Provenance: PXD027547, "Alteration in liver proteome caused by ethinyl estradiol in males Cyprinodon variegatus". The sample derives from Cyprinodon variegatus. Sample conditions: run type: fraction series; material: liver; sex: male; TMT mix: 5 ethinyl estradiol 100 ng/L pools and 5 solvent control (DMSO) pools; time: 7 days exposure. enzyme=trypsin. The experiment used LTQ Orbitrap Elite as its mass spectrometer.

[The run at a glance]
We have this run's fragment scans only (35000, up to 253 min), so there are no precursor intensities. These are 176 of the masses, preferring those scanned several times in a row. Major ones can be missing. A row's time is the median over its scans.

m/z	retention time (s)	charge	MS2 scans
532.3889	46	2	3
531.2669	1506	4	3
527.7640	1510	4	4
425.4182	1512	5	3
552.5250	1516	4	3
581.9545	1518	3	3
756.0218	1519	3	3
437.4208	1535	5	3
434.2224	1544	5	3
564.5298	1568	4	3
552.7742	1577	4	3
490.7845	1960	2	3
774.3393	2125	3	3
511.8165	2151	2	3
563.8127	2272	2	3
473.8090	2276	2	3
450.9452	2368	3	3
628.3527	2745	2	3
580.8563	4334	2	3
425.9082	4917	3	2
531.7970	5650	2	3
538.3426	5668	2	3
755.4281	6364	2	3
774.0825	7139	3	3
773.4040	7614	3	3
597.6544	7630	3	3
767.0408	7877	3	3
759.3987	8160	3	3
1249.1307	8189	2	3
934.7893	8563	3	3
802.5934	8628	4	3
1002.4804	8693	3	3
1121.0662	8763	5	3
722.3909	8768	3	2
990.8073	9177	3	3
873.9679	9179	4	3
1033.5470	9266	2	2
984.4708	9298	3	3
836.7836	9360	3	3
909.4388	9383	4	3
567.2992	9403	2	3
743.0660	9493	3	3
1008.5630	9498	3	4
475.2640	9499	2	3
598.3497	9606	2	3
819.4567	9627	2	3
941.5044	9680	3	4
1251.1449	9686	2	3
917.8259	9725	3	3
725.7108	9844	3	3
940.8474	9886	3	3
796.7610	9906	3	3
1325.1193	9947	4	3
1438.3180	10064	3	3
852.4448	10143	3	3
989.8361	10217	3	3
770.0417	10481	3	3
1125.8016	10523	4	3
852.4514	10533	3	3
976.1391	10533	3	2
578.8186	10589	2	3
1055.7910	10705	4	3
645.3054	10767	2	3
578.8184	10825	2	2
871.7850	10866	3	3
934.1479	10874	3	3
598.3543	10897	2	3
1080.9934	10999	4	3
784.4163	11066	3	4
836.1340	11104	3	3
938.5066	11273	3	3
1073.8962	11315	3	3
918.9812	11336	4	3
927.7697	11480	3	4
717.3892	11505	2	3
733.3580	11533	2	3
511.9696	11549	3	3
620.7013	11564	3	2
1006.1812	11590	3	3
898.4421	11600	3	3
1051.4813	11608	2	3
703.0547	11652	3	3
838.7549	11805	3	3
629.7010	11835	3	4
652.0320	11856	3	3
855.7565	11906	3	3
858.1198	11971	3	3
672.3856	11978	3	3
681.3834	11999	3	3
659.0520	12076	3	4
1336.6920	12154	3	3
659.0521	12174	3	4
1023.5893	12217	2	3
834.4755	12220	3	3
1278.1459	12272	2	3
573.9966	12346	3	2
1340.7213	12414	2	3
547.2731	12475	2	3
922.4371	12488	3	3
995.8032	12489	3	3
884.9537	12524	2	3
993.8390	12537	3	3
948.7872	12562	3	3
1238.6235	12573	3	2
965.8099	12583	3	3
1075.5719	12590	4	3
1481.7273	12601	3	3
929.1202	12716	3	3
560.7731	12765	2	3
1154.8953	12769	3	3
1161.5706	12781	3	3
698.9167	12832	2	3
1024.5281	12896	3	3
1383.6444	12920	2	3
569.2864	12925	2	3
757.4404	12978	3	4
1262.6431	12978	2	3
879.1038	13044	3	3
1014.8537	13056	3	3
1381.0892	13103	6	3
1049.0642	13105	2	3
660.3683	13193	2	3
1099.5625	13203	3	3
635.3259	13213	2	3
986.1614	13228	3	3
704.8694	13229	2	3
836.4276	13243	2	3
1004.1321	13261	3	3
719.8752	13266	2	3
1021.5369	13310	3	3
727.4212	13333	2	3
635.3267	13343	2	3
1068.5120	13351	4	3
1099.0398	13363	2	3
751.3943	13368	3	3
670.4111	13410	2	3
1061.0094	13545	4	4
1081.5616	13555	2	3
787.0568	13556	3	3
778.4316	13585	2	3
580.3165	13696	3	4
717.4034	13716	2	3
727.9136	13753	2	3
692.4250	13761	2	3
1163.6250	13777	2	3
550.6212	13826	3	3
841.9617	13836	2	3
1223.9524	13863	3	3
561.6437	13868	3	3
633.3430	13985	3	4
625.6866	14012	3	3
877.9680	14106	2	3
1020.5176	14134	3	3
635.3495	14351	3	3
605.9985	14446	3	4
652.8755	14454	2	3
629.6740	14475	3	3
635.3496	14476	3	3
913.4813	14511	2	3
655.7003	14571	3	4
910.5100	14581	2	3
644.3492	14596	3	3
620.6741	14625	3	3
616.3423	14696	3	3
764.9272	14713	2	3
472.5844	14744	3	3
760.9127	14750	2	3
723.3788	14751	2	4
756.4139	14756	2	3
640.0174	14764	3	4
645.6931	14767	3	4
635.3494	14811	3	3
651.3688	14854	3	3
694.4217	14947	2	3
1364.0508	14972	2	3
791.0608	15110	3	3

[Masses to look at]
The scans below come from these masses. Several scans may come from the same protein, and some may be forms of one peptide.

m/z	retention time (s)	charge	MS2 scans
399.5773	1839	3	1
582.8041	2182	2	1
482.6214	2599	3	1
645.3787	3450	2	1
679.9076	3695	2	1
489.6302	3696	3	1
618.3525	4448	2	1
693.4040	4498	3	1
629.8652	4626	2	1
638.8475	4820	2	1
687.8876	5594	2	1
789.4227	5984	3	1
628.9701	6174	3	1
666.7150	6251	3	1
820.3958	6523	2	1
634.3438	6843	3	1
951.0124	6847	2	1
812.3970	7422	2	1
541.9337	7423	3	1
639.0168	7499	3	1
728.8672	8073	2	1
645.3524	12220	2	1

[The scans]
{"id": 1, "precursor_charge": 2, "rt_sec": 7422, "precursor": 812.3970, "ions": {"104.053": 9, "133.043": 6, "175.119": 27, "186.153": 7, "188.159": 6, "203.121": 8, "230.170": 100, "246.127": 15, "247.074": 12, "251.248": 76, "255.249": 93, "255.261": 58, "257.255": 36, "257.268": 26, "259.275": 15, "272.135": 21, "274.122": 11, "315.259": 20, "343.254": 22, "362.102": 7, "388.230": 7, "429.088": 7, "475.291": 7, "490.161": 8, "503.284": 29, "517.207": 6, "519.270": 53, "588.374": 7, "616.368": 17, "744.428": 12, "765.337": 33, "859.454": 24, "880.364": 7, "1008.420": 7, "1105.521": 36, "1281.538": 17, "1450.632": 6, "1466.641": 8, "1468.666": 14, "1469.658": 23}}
Match: [TMT6plex]-IC[Carbamidomethyl]IQDMDMVNR
P(correct): 99%
Source protein: Liver carboxylesterase 2-like (A0A3Q2CHP4)
Marked peaks: 104.05 -> imm M, 133.04 -> imm C(cam), 175.12 -> y1, 230.17 -> intact tag, 272.14 -> y2-NH3, 315.26 -> a1, 343.25 -> b1, 362.10 -> internal DMD, 388.23 -> y3, 475.29 -> a2, 490.16 -> internal QDMD, 503.28 -> b2, 517.21 -> internal C[Carbamidomethyl]IQD, 519.27 -> y4, 588.37 -> a3, 616.37 -> b3, 744.43 -> b4, 765.34 -> y6, 859.45 -> b5, 880.36 -> y7, 1008.42 -> y8, 1105.52 -> b7, 1281.54 -> y10

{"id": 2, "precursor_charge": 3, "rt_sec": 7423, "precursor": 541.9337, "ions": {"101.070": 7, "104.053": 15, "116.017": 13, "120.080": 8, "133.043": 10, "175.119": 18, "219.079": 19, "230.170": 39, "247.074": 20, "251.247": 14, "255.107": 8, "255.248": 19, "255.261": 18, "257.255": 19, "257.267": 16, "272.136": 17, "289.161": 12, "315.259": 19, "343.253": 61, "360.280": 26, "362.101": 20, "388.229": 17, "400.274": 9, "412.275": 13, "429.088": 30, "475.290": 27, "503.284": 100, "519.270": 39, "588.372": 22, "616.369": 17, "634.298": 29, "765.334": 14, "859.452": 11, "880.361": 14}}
Same neutral mass as scan 1, in a different charge state and at about the same time. Recurring here: scan 1's b2, b3, b5, y1, y3, y4, y6 and y7.
Match: [TMT6plex]-IC[Carbamidomethyl]IQDMDMVNR
P(correct): 99%
Source protein: Liver carboxylesterase 2-like (A0A3Q2CHP4)
Marked peaks: 101.07 -> imm Q, 104.05 -> imm M, 133.04 -> imm C(cam), 175.12 -> y1, 219.08 -> internal DM-CO, 230.17 -> intact tag, 247.07 -> internal DM, 272.14 -> y2-NH3, 289.16 -> y2, 315.26 -> a1, 343.25 -> b1, 362.10 -> internal DMD, 388.23 -> y3, 475.29 -> a2, 503.28 -> b2, 519.27 -> y4, 588.37 -> a3, 616.37 -> b3, 634.30 -> y5, 765.33 -> y6, 859.45 -> b5, 880.36 -> y7

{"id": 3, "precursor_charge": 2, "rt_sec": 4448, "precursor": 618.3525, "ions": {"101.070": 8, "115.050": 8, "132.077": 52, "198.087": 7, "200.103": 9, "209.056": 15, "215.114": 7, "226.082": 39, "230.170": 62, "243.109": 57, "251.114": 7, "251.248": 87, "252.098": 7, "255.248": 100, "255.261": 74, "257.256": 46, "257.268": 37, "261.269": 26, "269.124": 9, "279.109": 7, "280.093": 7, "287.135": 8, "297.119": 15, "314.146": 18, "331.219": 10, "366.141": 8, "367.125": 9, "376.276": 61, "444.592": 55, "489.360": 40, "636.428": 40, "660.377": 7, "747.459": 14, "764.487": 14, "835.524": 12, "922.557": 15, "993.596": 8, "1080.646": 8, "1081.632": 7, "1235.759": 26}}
Match: NQASAQFLK[TMT6plex]
P(correct): 99%
Source protein: Liver carboxylesterase 2-like (A0A3Q2CHP4)
Marked peaks: 101.07 -> imm Q, 215.11 -> a2, 226.08 -> b2-NH3, 230.17 -> intact tag, 243.11 -> b2, 269.12 -> internal QAS-H2O, 287.14 -> internal QAS, 297.12 -> b3-NH3, 314.15 -> b3, 376.28 -> y1, 489.36 -> y2, 636.43 -> y3, 747.46 -> y4-NH3, 764.49 -> y4, 835.52 -> y5, 922.56 -> y6, 993.60 -> y7

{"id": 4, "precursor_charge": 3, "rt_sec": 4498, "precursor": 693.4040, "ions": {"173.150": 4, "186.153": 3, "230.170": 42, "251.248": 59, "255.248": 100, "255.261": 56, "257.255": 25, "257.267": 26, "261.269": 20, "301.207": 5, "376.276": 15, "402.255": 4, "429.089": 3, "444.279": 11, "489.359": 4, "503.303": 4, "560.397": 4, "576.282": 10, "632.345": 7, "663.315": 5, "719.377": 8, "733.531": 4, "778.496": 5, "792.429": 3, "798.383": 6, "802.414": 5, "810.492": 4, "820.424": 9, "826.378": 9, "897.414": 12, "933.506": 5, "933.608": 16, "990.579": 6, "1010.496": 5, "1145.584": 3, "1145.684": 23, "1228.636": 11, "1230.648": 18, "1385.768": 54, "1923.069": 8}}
Match: [TMT6plex]-ATTESTLPDAEK[TMT6plex]K[TMT6plex]
P(correct): 99%
Source protein: Uncharacterized protein (A0A3Q2G4Z6)
Marked peaks: 230.17 -> intact tag, 301.21 -> b1, 376.28 -> y1, 402.26 -> b2, 503.30 -> b3, 632.35 -> b4, 719.38 -> b5, 733.53 -> y2, 792.43 -> a6, 802.41 -> b6-H2O, 820.42 -> b6, 933.51 -> b7, 933.61 -> y4, 1145.58 -> b9, 1145.68 -> y6

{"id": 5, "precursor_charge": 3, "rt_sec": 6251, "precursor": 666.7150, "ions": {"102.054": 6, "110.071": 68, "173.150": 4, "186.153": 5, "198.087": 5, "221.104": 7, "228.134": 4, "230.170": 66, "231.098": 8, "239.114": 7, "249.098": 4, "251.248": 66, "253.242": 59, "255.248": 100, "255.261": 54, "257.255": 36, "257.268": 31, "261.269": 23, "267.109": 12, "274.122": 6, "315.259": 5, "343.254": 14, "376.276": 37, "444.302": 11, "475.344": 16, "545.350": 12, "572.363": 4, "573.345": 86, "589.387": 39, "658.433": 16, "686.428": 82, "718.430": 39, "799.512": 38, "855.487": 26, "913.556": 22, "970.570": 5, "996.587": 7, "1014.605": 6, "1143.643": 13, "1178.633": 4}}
Match: [TMT6plex]-LTEIINTEHENVK[TMT6plex]
P(correct): 99%
Source protein: Glycerol-3-phosphate dehydrogenase [NAD(+)] (A0A3Q2DAX6)
Marked peaks: 102.05 -> imm E, 110.07 -> imm H, 228.13 -> internal IN, 230.17 -> intact tag, 231.10 -> internal TE, 239.11 -> internal EH-CO, 249.10 -> internal EH-H2O, 267.11 -> internal EH, 315.26 -> a1, 343.25 -> b1, 376.28 -> y1, 444.30 -> b2, 475.34 -> y2, 545.35 -> a3, 572.36 -> y3-NH3, 573.35 -> b3, 589.39 -> y3, 658.43 -> a4, 686.43 -> b4, 718.43 -> y4, 799.51 -> b5, 855.49 -> y5, 913.56 -> b6, 996.59 -> b7-H2O, 1014.61 -> b7, 1143.64 -> b8

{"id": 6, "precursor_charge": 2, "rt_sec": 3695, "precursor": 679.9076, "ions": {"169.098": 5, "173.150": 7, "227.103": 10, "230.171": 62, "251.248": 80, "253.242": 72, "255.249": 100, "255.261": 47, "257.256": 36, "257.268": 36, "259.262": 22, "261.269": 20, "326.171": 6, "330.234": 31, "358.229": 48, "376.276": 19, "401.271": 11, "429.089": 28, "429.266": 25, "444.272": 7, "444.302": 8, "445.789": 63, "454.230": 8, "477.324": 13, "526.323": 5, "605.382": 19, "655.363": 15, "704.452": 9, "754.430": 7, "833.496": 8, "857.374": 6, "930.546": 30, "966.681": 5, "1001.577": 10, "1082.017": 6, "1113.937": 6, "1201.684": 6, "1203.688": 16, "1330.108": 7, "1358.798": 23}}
Match: [TMT6plex]-QAPEVQTK[TMT6plex]
P(correct): 99%
Source protein: Liver carboxylesterase 2-like (A0A3Q2CHP4)
Marked peaks: 230.17 -> intact tag, 326.17 -> internal PEV, 330.23 -> a1, 358.23 -> b1, 376.28 -> y1, 401.27 -> a2, 429.27 -> b2, 454.23 -> internal PEVQ, 477.32 -> y2, 526.32 -> b3, 605.38 -> y3, 655.36 -> b4, 704.45 -> y4, 754.43 -> b5, 833.50 -> y5, 930.55 -> y6, 1001.58 -> y7, 1358.80 -> parent

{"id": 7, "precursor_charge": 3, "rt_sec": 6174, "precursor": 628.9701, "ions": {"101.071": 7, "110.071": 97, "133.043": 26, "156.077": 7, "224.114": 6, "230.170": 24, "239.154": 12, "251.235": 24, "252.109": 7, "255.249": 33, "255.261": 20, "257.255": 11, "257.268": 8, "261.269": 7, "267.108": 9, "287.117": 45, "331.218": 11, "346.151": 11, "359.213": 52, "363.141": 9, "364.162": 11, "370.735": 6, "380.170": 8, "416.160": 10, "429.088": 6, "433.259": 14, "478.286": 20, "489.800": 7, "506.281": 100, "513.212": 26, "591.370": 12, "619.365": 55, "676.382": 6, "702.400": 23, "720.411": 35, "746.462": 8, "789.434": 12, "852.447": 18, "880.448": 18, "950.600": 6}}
Match: [TMT6plex]-EFITC[Carbamidomethyl]LQNHPEHM
P(correct): 99%
Source protein: Glycerol-3-phosphate dehydrogenase [NAD(+)] (A0A3Q2DAX6)
Marked peaks: 101.07 -> imm Q, 110.07 -> imm H, 133.04 -> imm C(cam), 224.11 -> internal NH-CO, 230.17 -> intact tag, 252.11 -> internal NH, 267.11 -> internal EH, 287.12 -> y2, 331.22 -> a1, 346.15 -> internal HPE-H2O, 359.21 -> b1, 364.16 -> internal HPE, 380.17 -> internal QNH, 416.16 -> y3, 478.29 -> a2, 506.28 -> b2, 513.21 -> y4, 591.37 -> a3, 619.37 -> b3, 702.40 -> b4-H2O, 720.41 -> b4, 852.45 -> a5, 880.45 -> b5

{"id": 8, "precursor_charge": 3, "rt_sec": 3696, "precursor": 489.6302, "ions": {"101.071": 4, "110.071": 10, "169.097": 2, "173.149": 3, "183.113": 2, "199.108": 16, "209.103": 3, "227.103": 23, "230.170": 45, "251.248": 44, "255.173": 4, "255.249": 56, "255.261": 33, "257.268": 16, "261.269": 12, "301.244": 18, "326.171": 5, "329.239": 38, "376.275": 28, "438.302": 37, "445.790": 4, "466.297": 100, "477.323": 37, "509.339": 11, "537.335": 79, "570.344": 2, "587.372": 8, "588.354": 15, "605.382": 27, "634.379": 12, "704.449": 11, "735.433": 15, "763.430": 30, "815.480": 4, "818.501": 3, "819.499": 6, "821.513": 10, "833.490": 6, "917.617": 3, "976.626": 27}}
Match: [TMT6plex]-VHAPEVQTK[TMT6plex]
P(correct): 99%
Source protein: Liver carboxylesterase 2-like (A0A3Q2CHP4)
Marked peaks: 101.07 -> imm Q, 110.07 -> imm H, 169.10 -> internal AP, 199.11 -> internal PE-CO, 209.10 -> internal HA, 227.10 -> internal PE, 230.17 -> intact tag, 301.24 -> a1, 326.17 -> internal PEV, 329.24 -> b1, 376.28 -> y1, 438.30 -> a2, 466.30 -> b2, 477.32 -> y2, 509.34 -> a3, 537.34 -> b3, 587.37 -> y3-H2O, 588.35 -> y3-NH3, 605.38 -> y3, 704.45 -> y4, 735.43 -> a5, 763.43 -> b5, 815.48 -> y5-H2O, 833.49 -> y5

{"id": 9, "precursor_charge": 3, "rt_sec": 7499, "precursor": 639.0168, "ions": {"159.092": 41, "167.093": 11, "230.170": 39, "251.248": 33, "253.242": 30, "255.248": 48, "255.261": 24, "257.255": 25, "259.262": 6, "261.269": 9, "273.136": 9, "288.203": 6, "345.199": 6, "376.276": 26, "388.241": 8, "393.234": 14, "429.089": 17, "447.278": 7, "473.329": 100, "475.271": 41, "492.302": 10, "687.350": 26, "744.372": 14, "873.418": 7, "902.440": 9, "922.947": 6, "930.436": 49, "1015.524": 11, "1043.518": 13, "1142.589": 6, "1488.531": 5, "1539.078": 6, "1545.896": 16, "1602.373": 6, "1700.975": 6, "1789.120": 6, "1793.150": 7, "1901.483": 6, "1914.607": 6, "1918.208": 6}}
Match: [TMT6plex]-TGSPN[Deamidated]GEGLVNWPK[TMT6plex]
P(correct): 98%
Source protein: Liver carboxylesterase 2-like (A0A3Q2CHP4)
Marked peaks: 159.09 -> imm W, 230.17 -> intact tag, 376.28 -> y1, 388.24 -> b2, 447.28 -> a3, 473.33 -> y2, 475.27 -> b3, 687.35 -> b5, 744.37 -> b6, 873.42 -> b7, 902.44 -> a8, 930.44 -> b8, 1015.52 -> a9, 1043.52 -> b9, 1142.59 -> b10

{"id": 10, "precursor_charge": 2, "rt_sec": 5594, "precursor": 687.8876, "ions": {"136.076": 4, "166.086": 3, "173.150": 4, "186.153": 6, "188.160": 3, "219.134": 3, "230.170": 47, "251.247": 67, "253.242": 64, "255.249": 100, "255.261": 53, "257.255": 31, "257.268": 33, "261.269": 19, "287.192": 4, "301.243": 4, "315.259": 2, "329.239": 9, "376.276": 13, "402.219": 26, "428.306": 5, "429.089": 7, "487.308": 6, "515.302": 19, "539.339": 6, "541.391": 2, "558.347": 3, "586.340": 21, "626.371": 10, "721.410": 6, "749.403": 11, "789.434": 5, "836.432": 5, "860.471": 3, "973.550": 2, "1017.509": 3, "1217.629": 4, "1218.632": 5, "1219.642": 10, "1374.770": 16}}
Match: [TMT6plex]-GDLAYSYK[TMT6plex]
P(correct): 99%
Source protein: protein disulfide-isomerase (A0A3Q2GEX1)
Marked peaks: 136.08 -> imm Y, 230.17 -> intact tag, 287.19 -> b1, 376.28 -> y1, 402.22 -> b2, 487.31 -> a3, 515.30 -> b3, 539.34 -> y2, 558.35 -> a4, 586.34 -> b4, 626.37 -> y3, 721.41 -> a5, 749.40 -> b5, 789.43 -> y4, 836.43 -> b6, 860.47 -> y5, 973.55 -> y6, 1374.77 -> parent

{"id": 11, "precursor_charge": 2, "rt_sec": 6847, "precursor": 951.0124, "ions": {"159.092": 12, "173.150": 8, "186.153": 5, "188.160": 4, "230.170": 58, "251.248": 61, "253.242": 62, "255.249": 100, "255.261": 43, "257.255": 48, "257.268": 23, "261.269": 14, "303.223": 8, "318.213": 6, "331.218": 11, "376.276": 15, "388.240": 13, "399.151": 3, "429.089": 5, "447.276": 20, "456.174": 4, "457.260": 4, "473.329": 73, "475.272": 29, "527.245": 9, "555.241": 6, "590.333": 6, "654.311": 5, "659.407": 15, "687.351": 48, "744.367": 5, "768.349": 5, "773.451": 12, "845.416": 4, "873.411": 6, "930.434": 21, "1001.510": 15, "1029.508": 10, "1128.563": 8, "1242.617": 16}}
Match: [TMT6plex]-TGSPN[Deamidated]GEGVVNWPK[TMT6plex]
P(correct): 98%
Source protein: Liver carboxylesterase 2-like (A0A3Q2CHP4)
Marked peaks: 159.09 -> imm W, 230.17 -> intact tag, 303.22 -> a1, 331.22 -> b1, 376.28 -> y1, 388.24 -> b2, 399.15 -> internal PN[Deamidated]GE, 447.28 -> a3, 456.17 -> internal PN[Deamidated]GEG, 457.26 -> b3-H2O, 473.33 -> y2, 475.27 -> b3, 555.24 -> internal PN[Deamidated]GEGV, 659.41 -> y3, 687.35 -> b5, 744.37 -> b6, 773.45 -> y4, 845.42 -> a7, 873.41 -> b7, 930.43 -> b8, 1001.51 -> a9, 1029.51 -> b9, 1128.56 -> b10, 1242.62 -> b11

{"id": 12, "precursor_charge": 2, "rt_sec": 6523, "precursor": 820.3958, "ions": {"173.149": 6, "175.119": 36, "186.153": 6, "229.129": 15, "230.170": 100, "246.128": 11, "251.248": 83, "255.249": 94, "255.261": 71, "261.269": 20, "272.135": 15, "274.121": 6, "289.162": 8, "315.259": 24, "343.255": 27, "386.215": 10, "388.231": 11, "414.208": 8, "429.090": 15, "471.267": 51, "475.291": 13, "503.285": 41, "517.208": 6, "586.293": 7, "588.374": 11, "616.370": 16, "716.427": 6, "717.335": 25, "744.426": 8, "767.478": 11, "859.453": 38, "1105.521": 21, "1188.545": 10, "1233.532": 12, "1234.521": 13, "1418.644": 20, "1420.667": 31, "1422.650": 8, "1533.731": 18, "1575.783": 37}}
Against scan 1, the neutral mass is about 16.00 Da heavier. Recurring here: scan 1's b1, b2, b3, b4, b5, b7, y1 and y3.
Match: [TMT6plex]-IC[Carbamidomethyl]IQDMDM[Oxidation]VNR
P(correct): 95%
Source protein: Liver carboxylesterase 2-like (A0A3Q2CHP4)
Marked peaks: 175.12 -> y1, 230.17 -> intact tag, 272.14 -> y2-NH3, 289.16 -> y2, 315.26 -> a1, 343.26 -> b1, 388.23 -> y3, 471.27 -> y4-CH4SO, 475.29 -> a2, 503.29 -> b2, 517.21 -> internal C[Carbamidomethyl]IQD, 586.29 -> y5-CH4SO, 588.37 -> a3, 616.37 -> b3, 717.34 -> y6-CH4SO, 744.43 -> b4, 859.45 -> b5, 1105.52 -> b7, 1233.53 -> y10-CH4SO

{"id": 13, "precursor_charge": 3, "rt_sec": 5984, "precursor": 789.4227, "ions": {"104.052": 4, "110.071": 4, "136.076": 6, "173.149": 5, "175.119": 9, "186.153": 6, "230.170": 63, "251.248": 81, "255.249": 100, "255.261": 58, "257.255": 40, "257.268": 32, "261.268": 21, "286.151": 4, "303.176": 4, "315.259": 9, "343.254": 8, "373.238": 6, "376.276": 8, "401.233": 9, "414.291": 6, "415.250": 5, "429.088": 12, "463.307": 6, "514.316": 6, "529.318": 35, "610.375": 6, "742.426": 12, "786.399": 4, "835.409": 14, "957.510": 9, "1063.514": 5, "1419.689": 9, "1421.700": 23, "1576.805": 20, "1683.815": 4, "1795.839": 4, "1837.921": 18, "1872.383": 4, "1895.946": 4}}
Match: [TMT6plex]-LADPC[Carbamidomethyl]PK[TMT6plex]EEEEFSK[TMT6plex]
P(correct): 90%
Source protein: Liver carboxylesterase 2-like (A0A3Q2CHP4)
Marked peaks: 230.17 -> intact tag, 315.26 -> a1, 343.25 -> b1, 376.28 -> y1, 414.29 -> b2, 463.31 -> y2, 529.32 -> b3, 610.38 -> y3, 786.40 -> b5, 1837.92 -> y11

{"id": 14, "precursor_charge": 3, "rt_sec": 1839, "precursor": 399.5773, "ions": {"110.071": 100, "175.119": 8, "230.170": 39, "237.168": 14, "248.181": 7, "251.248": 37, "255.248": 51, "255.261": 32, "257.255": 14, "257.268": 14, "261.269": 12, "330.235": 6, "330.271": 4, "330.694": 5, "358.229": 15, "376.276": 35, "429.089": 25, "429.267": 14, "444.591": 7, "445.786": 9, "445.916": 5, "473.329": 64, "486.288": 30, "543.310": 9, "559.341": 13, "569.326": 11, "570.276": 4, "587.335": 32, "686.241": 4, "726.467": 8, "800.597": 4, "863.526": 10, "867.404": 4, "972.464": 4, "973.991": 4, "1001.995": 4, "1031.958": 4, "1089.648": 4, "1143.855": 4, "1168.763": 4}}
Match: [TMT6plex]-QAGTHPK[TMT6plex]
P(correct): 99%
Source protein: Vacuolar protein sorting-associated protein 18 homolog (A0A3Q2DGI3)
Marked peaks: 110.07 -> imm H, 230.17 -> intact tag, 237.17 -> y2++, 330.24 -> a1, 358.23 -> b1, 376.28 -> y1, 429.27 -> b2, 473.33 -> y2, 486.29 -> b3, 559.34 -> a4, 569.33 -> b4-H2O, 587.34 -> b4

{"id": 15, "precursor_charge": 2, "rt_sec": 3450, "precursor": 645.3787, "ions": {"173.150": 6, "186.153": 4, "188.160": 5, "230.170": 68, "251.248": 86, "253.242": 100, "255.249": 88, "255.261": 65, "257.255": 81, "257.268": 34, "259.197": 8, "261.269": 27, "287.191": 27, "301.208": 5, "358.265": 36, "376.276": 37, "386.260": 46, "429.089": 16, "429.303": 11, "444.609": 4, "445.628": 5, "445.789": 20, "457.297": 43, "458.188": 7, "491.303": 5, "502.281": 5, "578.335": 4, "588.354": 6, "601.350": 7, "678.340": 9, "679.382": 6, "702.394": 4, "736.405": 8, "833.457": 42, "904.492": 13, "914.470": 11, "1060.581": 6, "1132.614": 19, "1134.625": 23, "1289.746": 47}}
Match: [TMT6plex]-GNTVTPDK[TMT6plex]
P(correct): 90%
Source protein: ADRM1 26S proteasome ubiquitin receptor (A0A3Q2GPL3)
Marked peaks: 230.17 -> intact tag, 259.20 -> a1, 287.19 -> b1, 358.27 -> y1-H2O, 376.28 -> y1, 491.30 -> y2, 502.28 -> b3, 588.35 -> y3, 601.35 -> b4, 702.39 -> b5, 914.47 -> b7, 1289.75 -> parent

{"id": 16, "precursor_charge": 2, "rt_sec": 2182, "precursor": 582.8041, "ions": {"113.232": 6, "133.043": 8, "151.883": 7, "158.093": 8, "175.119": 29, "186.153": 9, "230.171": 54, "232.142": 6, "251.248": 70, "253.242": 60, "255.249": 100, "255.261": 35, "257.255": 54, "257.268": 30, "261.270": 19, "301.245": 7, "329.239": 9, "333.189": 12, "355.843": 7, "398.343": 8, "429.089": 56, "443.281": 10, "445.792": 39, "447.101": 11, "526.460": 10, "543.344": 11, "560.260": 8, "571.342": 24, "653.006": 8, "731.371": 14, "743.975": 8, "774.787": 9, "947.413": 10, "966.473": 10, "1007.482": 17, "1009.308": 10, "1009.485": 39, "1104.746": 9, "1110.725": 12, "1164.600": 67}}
Match: [TMT6plex]-VNQC[Carbamidomethyl]TTGR
P(correct): 90%
Source protein: ADRM1 26S proteasome ubiquitin receptor (A0A3Q2GPL3)
Marked peaks: 133.04 -> imm C(cam), 158.09 -> y1-NH3, 175.12 -> y1, 230.17 -> intact tag, 232.14 -> y2, 301.25 -> a1, 329.24 -> b1, 333.19 -> y3, 443.28 -> b2, 543.34 -> a3, 571.34 -> b3, 731.37 -> b4, 1164.60 -> parent

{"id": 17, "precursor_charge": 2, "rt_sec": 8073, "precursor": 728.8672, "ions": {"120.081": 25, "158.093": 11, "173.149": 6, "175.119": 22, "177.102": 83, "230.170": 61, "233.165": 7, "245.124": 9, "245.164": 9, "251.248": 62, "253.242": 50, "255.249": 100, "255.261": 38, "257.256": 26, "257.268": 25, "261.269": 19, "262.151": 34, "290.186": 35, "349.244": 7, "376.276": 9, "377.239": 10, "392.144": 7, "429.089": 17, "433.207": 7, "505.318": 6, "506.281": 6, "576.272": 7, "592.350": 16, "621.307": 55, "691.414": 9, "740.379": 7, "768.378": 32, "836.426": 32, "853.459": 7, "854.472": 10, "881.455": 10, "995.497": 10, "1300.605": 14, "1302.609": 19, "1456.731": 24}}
Match: [TMT6plex]-FEDFLNAESR
P(correct): 99%
Source protein: Septin (A0A3Q2CIK4)
Marked peaks: 120.08 -> imm F, 158.09 -> y1-NH3, 175.12 -> y1, 230.17 -> intact tag, 245.12 -> y2-NH3, 262.15 -> y2, 349.24 -> a1, 377.24 -> b1, 392.14 -> internal EDF, 506.28 -> b2, 576.27 -> y5, 621.31 -> b3, 740.38 -> a4, 768.38 -> b4, 836.43 -> y7, 853.46 -> a5, 881.46 -> b5, 995.50 -> b6, 1456.73 -> parent

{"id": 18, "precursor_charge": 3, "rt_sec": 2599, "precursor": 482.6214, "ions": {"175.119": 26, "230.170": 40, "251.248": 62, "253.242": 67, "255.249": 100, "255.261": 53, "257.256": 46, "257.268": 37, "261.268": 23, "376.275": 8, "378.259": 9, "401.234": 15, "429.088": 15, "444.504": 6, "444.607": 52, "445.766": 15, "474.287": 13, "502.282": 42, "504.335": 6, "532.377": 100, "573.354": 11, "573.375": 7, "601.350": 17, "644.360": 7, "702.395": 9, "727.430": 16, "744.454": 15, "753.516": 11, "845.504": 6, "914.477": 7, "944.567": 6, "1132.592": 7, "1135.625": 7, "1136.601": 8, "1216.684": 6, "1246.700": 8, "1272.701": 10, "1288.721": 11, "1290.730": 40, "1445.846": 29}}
Relative to scan 15, this peptide measures about 156.10 Da heavier. The peaks in common include scan 15's b3, b4, b5 and b7. Moved by the same mass: scan 15's y1 to 532.38 (y2 here), y3 to 744.45 (y4 here).
Match: [TMT6plex]-GNTVTPDK[TMT6plex]R
P(correct): 99%
Source protein: ADRM1 26S proteasome ubiquitin receptor (A0A3Q2GPL3)
Marked peaks: 175.12 -> y1, 230.17 -> intact tag, 401.23 -> b2, 474.29 -> a3, 502.28 -> b3, 532.38 -> y2, 573.35 -> a4, 601.35 -> b4, 702.40 -> b5, 727.43 -> y4-NH3, 744.45 -> y4, 845.50 -> y5, 914.48 -> b7, 944.57 -> y6, 1445.85 -> parent

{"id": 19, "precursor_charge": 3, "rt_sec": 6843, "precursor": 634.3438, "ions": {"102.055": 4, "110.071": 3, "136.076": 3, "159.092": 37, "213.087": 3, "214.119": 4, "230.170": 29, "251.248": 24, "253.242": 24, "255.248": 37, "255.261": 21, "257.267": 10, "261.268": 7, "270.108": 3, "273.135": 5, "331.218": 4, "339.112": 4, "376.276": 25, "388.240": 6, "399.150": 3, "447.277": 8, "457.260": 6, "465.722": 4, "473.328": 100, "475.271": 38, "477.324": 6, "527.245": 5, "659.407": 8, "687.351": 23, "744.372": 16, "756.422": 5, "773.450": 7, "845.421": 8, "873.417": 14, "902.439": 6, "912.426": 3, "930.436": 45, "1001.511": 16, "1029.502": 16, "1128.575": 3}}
Same neutral mass as scan 11, in a different charge state and at about the same time. Shared peaks include scan 11's b7, b8, b9, b10, y1, y2, y3 and y4.
Match: [TMT6plex]-TGSPN[Deamidated]GEGVVNWPK[TMT6plex]
P(correct): 98%
Source protein: Liver carboxylesterase 2-like (A0A3Q2CHP4)
Marked peaks: 102.06 -> imm E, 159.09 -> imm W, 213.09 -> internal PN[Deamidated], 214.12 -> internal VN, 230.17 -> intact tag, 270.11 -> internal PN[Deamidated]G, 331.22 -> b1, 376.28 -> y1, 388.24 -> b2, 399.15 -> internal PN[Deamidated]GE, 447.28 -> a3, 457.26 -> b3-H2O, 473.33 -> y2, 475.27 -> b3, 659.41 -> y3, 687.35 -> b5, 744.37 -> b6, 756.42 -> y4-NH3, 773.45 -> y4, 845.42 -> a7, 873.42 -> b7, 902.44 -> a8, 912.43 -> b8-H2O, 930.44 -> b8, 1001.51 -> a9, 1029.50 -> b9, 1128.58 -> b10

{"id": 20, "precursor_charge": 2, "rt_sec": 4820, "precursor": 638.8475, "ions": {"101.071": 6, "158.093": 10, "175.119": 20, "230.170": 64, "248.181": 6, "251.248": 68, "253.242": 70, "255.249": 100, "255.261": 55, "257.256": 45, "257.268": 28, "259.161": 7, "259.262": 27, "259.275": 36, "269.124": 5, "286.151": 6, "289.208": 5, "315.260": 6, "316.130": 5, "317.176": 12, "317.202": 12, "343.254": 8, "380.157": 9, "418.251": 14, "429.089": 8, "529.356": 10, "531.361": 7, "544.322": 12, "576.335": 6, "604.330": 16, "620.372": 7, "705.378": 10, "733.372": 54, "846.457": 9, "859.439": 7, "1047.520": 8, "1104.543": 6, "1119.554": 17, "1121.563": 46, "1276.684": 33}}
Match: [TMT6plex]-STWELQQR
P(correct): 85%
Source protein: Septin (A0A3Q2CIK4)
Marked peaks: 101.07 -> imm Q, 158.09 -> y1-NH3, 175.12 -> y1, 230.17 -> intact tag, 286.15 -> y2-NH3, 289.21 -> a1, 317.20 -> b1, 418.25 -> b2, 544.32 -> y4, 576.34 -> a3, 604.33 -> b3, 705.38 -> a4, 733.37 -> b4, 846.46 -> b5, 859.44 -> y6, 1276.68 -> parent

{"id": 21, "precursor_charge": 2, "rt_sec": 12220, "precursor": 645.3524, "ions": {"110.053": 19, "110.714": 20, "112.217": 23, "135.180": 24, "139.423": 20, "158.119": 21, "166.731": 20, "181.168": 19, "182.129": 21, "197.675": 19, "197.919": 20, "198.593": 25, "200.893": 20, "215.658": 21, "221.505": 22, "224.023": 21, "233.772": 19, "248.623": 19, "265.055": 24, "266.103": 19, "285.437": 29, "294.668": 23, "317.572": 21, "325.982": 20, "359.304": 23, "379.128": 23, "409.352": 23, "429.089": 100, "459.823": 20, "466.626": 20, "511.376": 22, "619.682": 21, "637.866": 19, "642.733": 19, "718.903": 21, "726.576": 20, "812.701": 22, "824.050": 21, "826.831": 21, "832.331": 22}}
Match: not identified

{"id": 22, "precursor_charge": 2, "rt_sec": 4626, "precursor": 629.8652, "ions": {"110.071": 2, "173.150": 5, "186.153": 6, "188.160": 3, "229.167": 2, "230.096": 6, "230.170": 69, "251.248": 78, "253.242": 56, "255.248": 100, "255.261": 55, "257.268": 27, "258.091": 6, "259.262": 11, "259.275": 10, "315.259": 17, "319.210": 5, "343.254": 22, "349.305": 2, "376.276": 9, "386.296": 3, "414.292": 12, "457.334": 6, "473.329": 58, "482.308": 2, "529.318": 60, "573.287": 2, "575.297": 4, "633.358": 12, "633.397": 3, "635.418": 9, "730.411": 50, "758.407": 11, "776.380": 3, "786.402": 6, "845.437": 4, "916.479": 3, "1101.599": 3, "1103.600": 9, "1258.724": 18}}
Against scan 13, this peptide measures about 1107.53 Da lighter. The peaks in common include scan 13's b1, b2, b3, b5 and y1.
Match: [TMT6plex]-LADPC[Carbamidomethyl]PK[TMT6plex]
P(correct): 99%
Source protein: Liver carboxylesterase 2-like (A0A3Q2CHP4)
Marked peaks: 230.17 -> intact tag, 315.26 -> a1, 343.25 -> b1, 376.28 -> y1, 386.30 -> a2, 414.29 -> b2, 473.33 -> y2, 529.32 -> b3, 633.36 -> y3, 730.41 -> y4, 758.41 -> a5, 786.40 -> b5, 845.44 -> y5, 916.48 -> y6, 1258.72 -> parent

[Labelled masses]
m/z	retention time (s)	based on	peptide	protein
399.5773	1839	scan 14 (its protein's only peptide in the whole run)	[TMT6plex]-QAGTHPK[TMT6plex]	Vacuolar protein sorting-associated protein 18 homolog (A0A3Q2DGI3) (rests on one peptide)
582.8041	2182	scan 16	[TMT6plex]-VNQC[Carbamidomethyl]TTGR	ADRM1 26S proteasome ubiquitin receptor (A0A3Q2GPL3)
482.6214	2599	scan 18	[TMT6plex]-GNTVTPDK[TMT6plex]R	ADRM1 26S proteasome ubiquitin receptor (A0A3Q2GPL3)
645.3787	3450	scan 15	[TMT6plex]-GNTVTPDK[TMT6plex]	ADRM1 26S proteasome ubiquitin receptor (A0A3Q2GPL3)
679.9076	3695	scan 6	[TMT6plex]-QAPEVQTK[TMT6plex]	Liver carboxylesterase 2-like (A0A3Q2CHP4)
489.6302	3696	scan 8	[TMT6plex]-VHAPEVQTK[TMT6plex]	Liver carboxylesterase 2-like (A0A3Q2CHP4)
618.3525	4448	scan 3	NQASAQFLK[TMT6plex]	Liver carboxylesterase 2-like (A0A3Q2CHP4)
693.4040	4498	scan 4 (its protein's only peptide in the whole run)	[TMT6plex]-ATTESTLPDAEK[TMT6plex]K[TMT6plex]	Uncharacterized protein (A0A3Q2G4Z6) (rests on one peptide)
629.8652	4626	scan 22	[TMT6plex]-LADPC[Carbamidomethyl]PK[TMT6plex]	Liver carboxylesterase 2-like (A0A3Q2CHP4)
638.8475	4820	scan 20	[TMT6plex]-STWELQQR	Septin (A0A3Q2CIK4)
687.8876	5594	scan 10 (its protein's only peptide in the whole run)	[TMT6plex]-GDLAYSYK[TMT6plex]	protein disulfide-isomerase (A0A3Q2GEX1) (rests on one peptide)
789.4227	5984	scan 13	[TMT6plex]-LADPC[Carbamidomethyl]PK[TMT6plex]EEEEFSK[TMT6plex]	Liver carboxylesterase 2-like (A0A3Q2CHP4)
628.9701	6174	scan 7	[TMT6plex]-EFITC[Carbamidomethyl]LQNHPEHM	Glycerol-3-phosphate dehydrogenase [NAD(+)] (A0A3Q2DAX6)
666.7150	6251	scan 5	[TMT6plex]-LTEIINTEHENVK[TMT6plex]	Glycerol-3-phosphate dehydrogenase [NAD(+)] (A0A3Q2DAX6)
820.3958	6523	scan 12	[TMT6plex]-IC[Carbamidomethyl]IQDMDM[Oxidation]VNR	Liver carboxylesterase 2-like (A0A3Q2CHP4)
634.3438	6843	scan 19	[TMT6plex]-TGSPN[Deamidated]GEGVVNWPK[TMT6plex]	Liver carboxylesterase 2-like (A0A3Q2CHP4)
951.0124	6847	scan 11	[TMT6plex]-TGSPN[Deamidated]GEGVVNWPK[TMT6plex]	Liver carboxylesterase 2-like (A0A3Q2CHP4)
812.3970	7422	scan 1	[TMT6plex]-IC[Carbamidomethyl]IQDMDMVNR	Liver carboxylesterase 2-like (A0A3Q2CHP4)
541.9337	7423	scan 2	[TMT6plex]-IC[Carbamidomethyl]IQDMDMVNR	Liver carboxylesterase 2-like (A0A3Q2CHP4)
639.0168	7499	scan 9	[TMT6plex]-TGSPN[Deamidated]GEGLVNWPK[TMT6plex]	Liver carboxylesterase 2-like (A0A3Q2CHP4)
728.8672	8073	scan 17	[TMT6plex]-FEDFLNAESR	Septin (A0A3Q2CIK4)
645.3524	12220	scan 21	not assigned	-

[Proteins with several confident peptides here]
- Scans 1, 2, 3, 6, 8, 9, 11, 12, 13, 19 and 22: 8 peptides of Liver carboxylesterase 2-like (A0A3Q2CHP4). These scans cover residues 27-34, 475-481, 500-513, 527-535, 558-566, 624-634, 1007-1020 and 1032-1045 of its 1094 residues.
- Scans 5 and 7: 2 peptides of Glycerol-3-phosphate dehydrogenase [NAD(+)] (A0A3Q2DAX6). These scans cover residues 50-62 and 337-349 of its 349 residues.
- Scans 15, 16 and 18: 3 peptides of ADRM1 26S proteasome ubiquitin receptor (A0A3Q2GPL3). These scans cover residues 34-42 and 84-91 of its 416 residues.
- Scans 17 and 20: 2 peptides of Septin (A0A3Q2CIK4). These scans cover residues 136-145 and 414-421 of its 443 residues.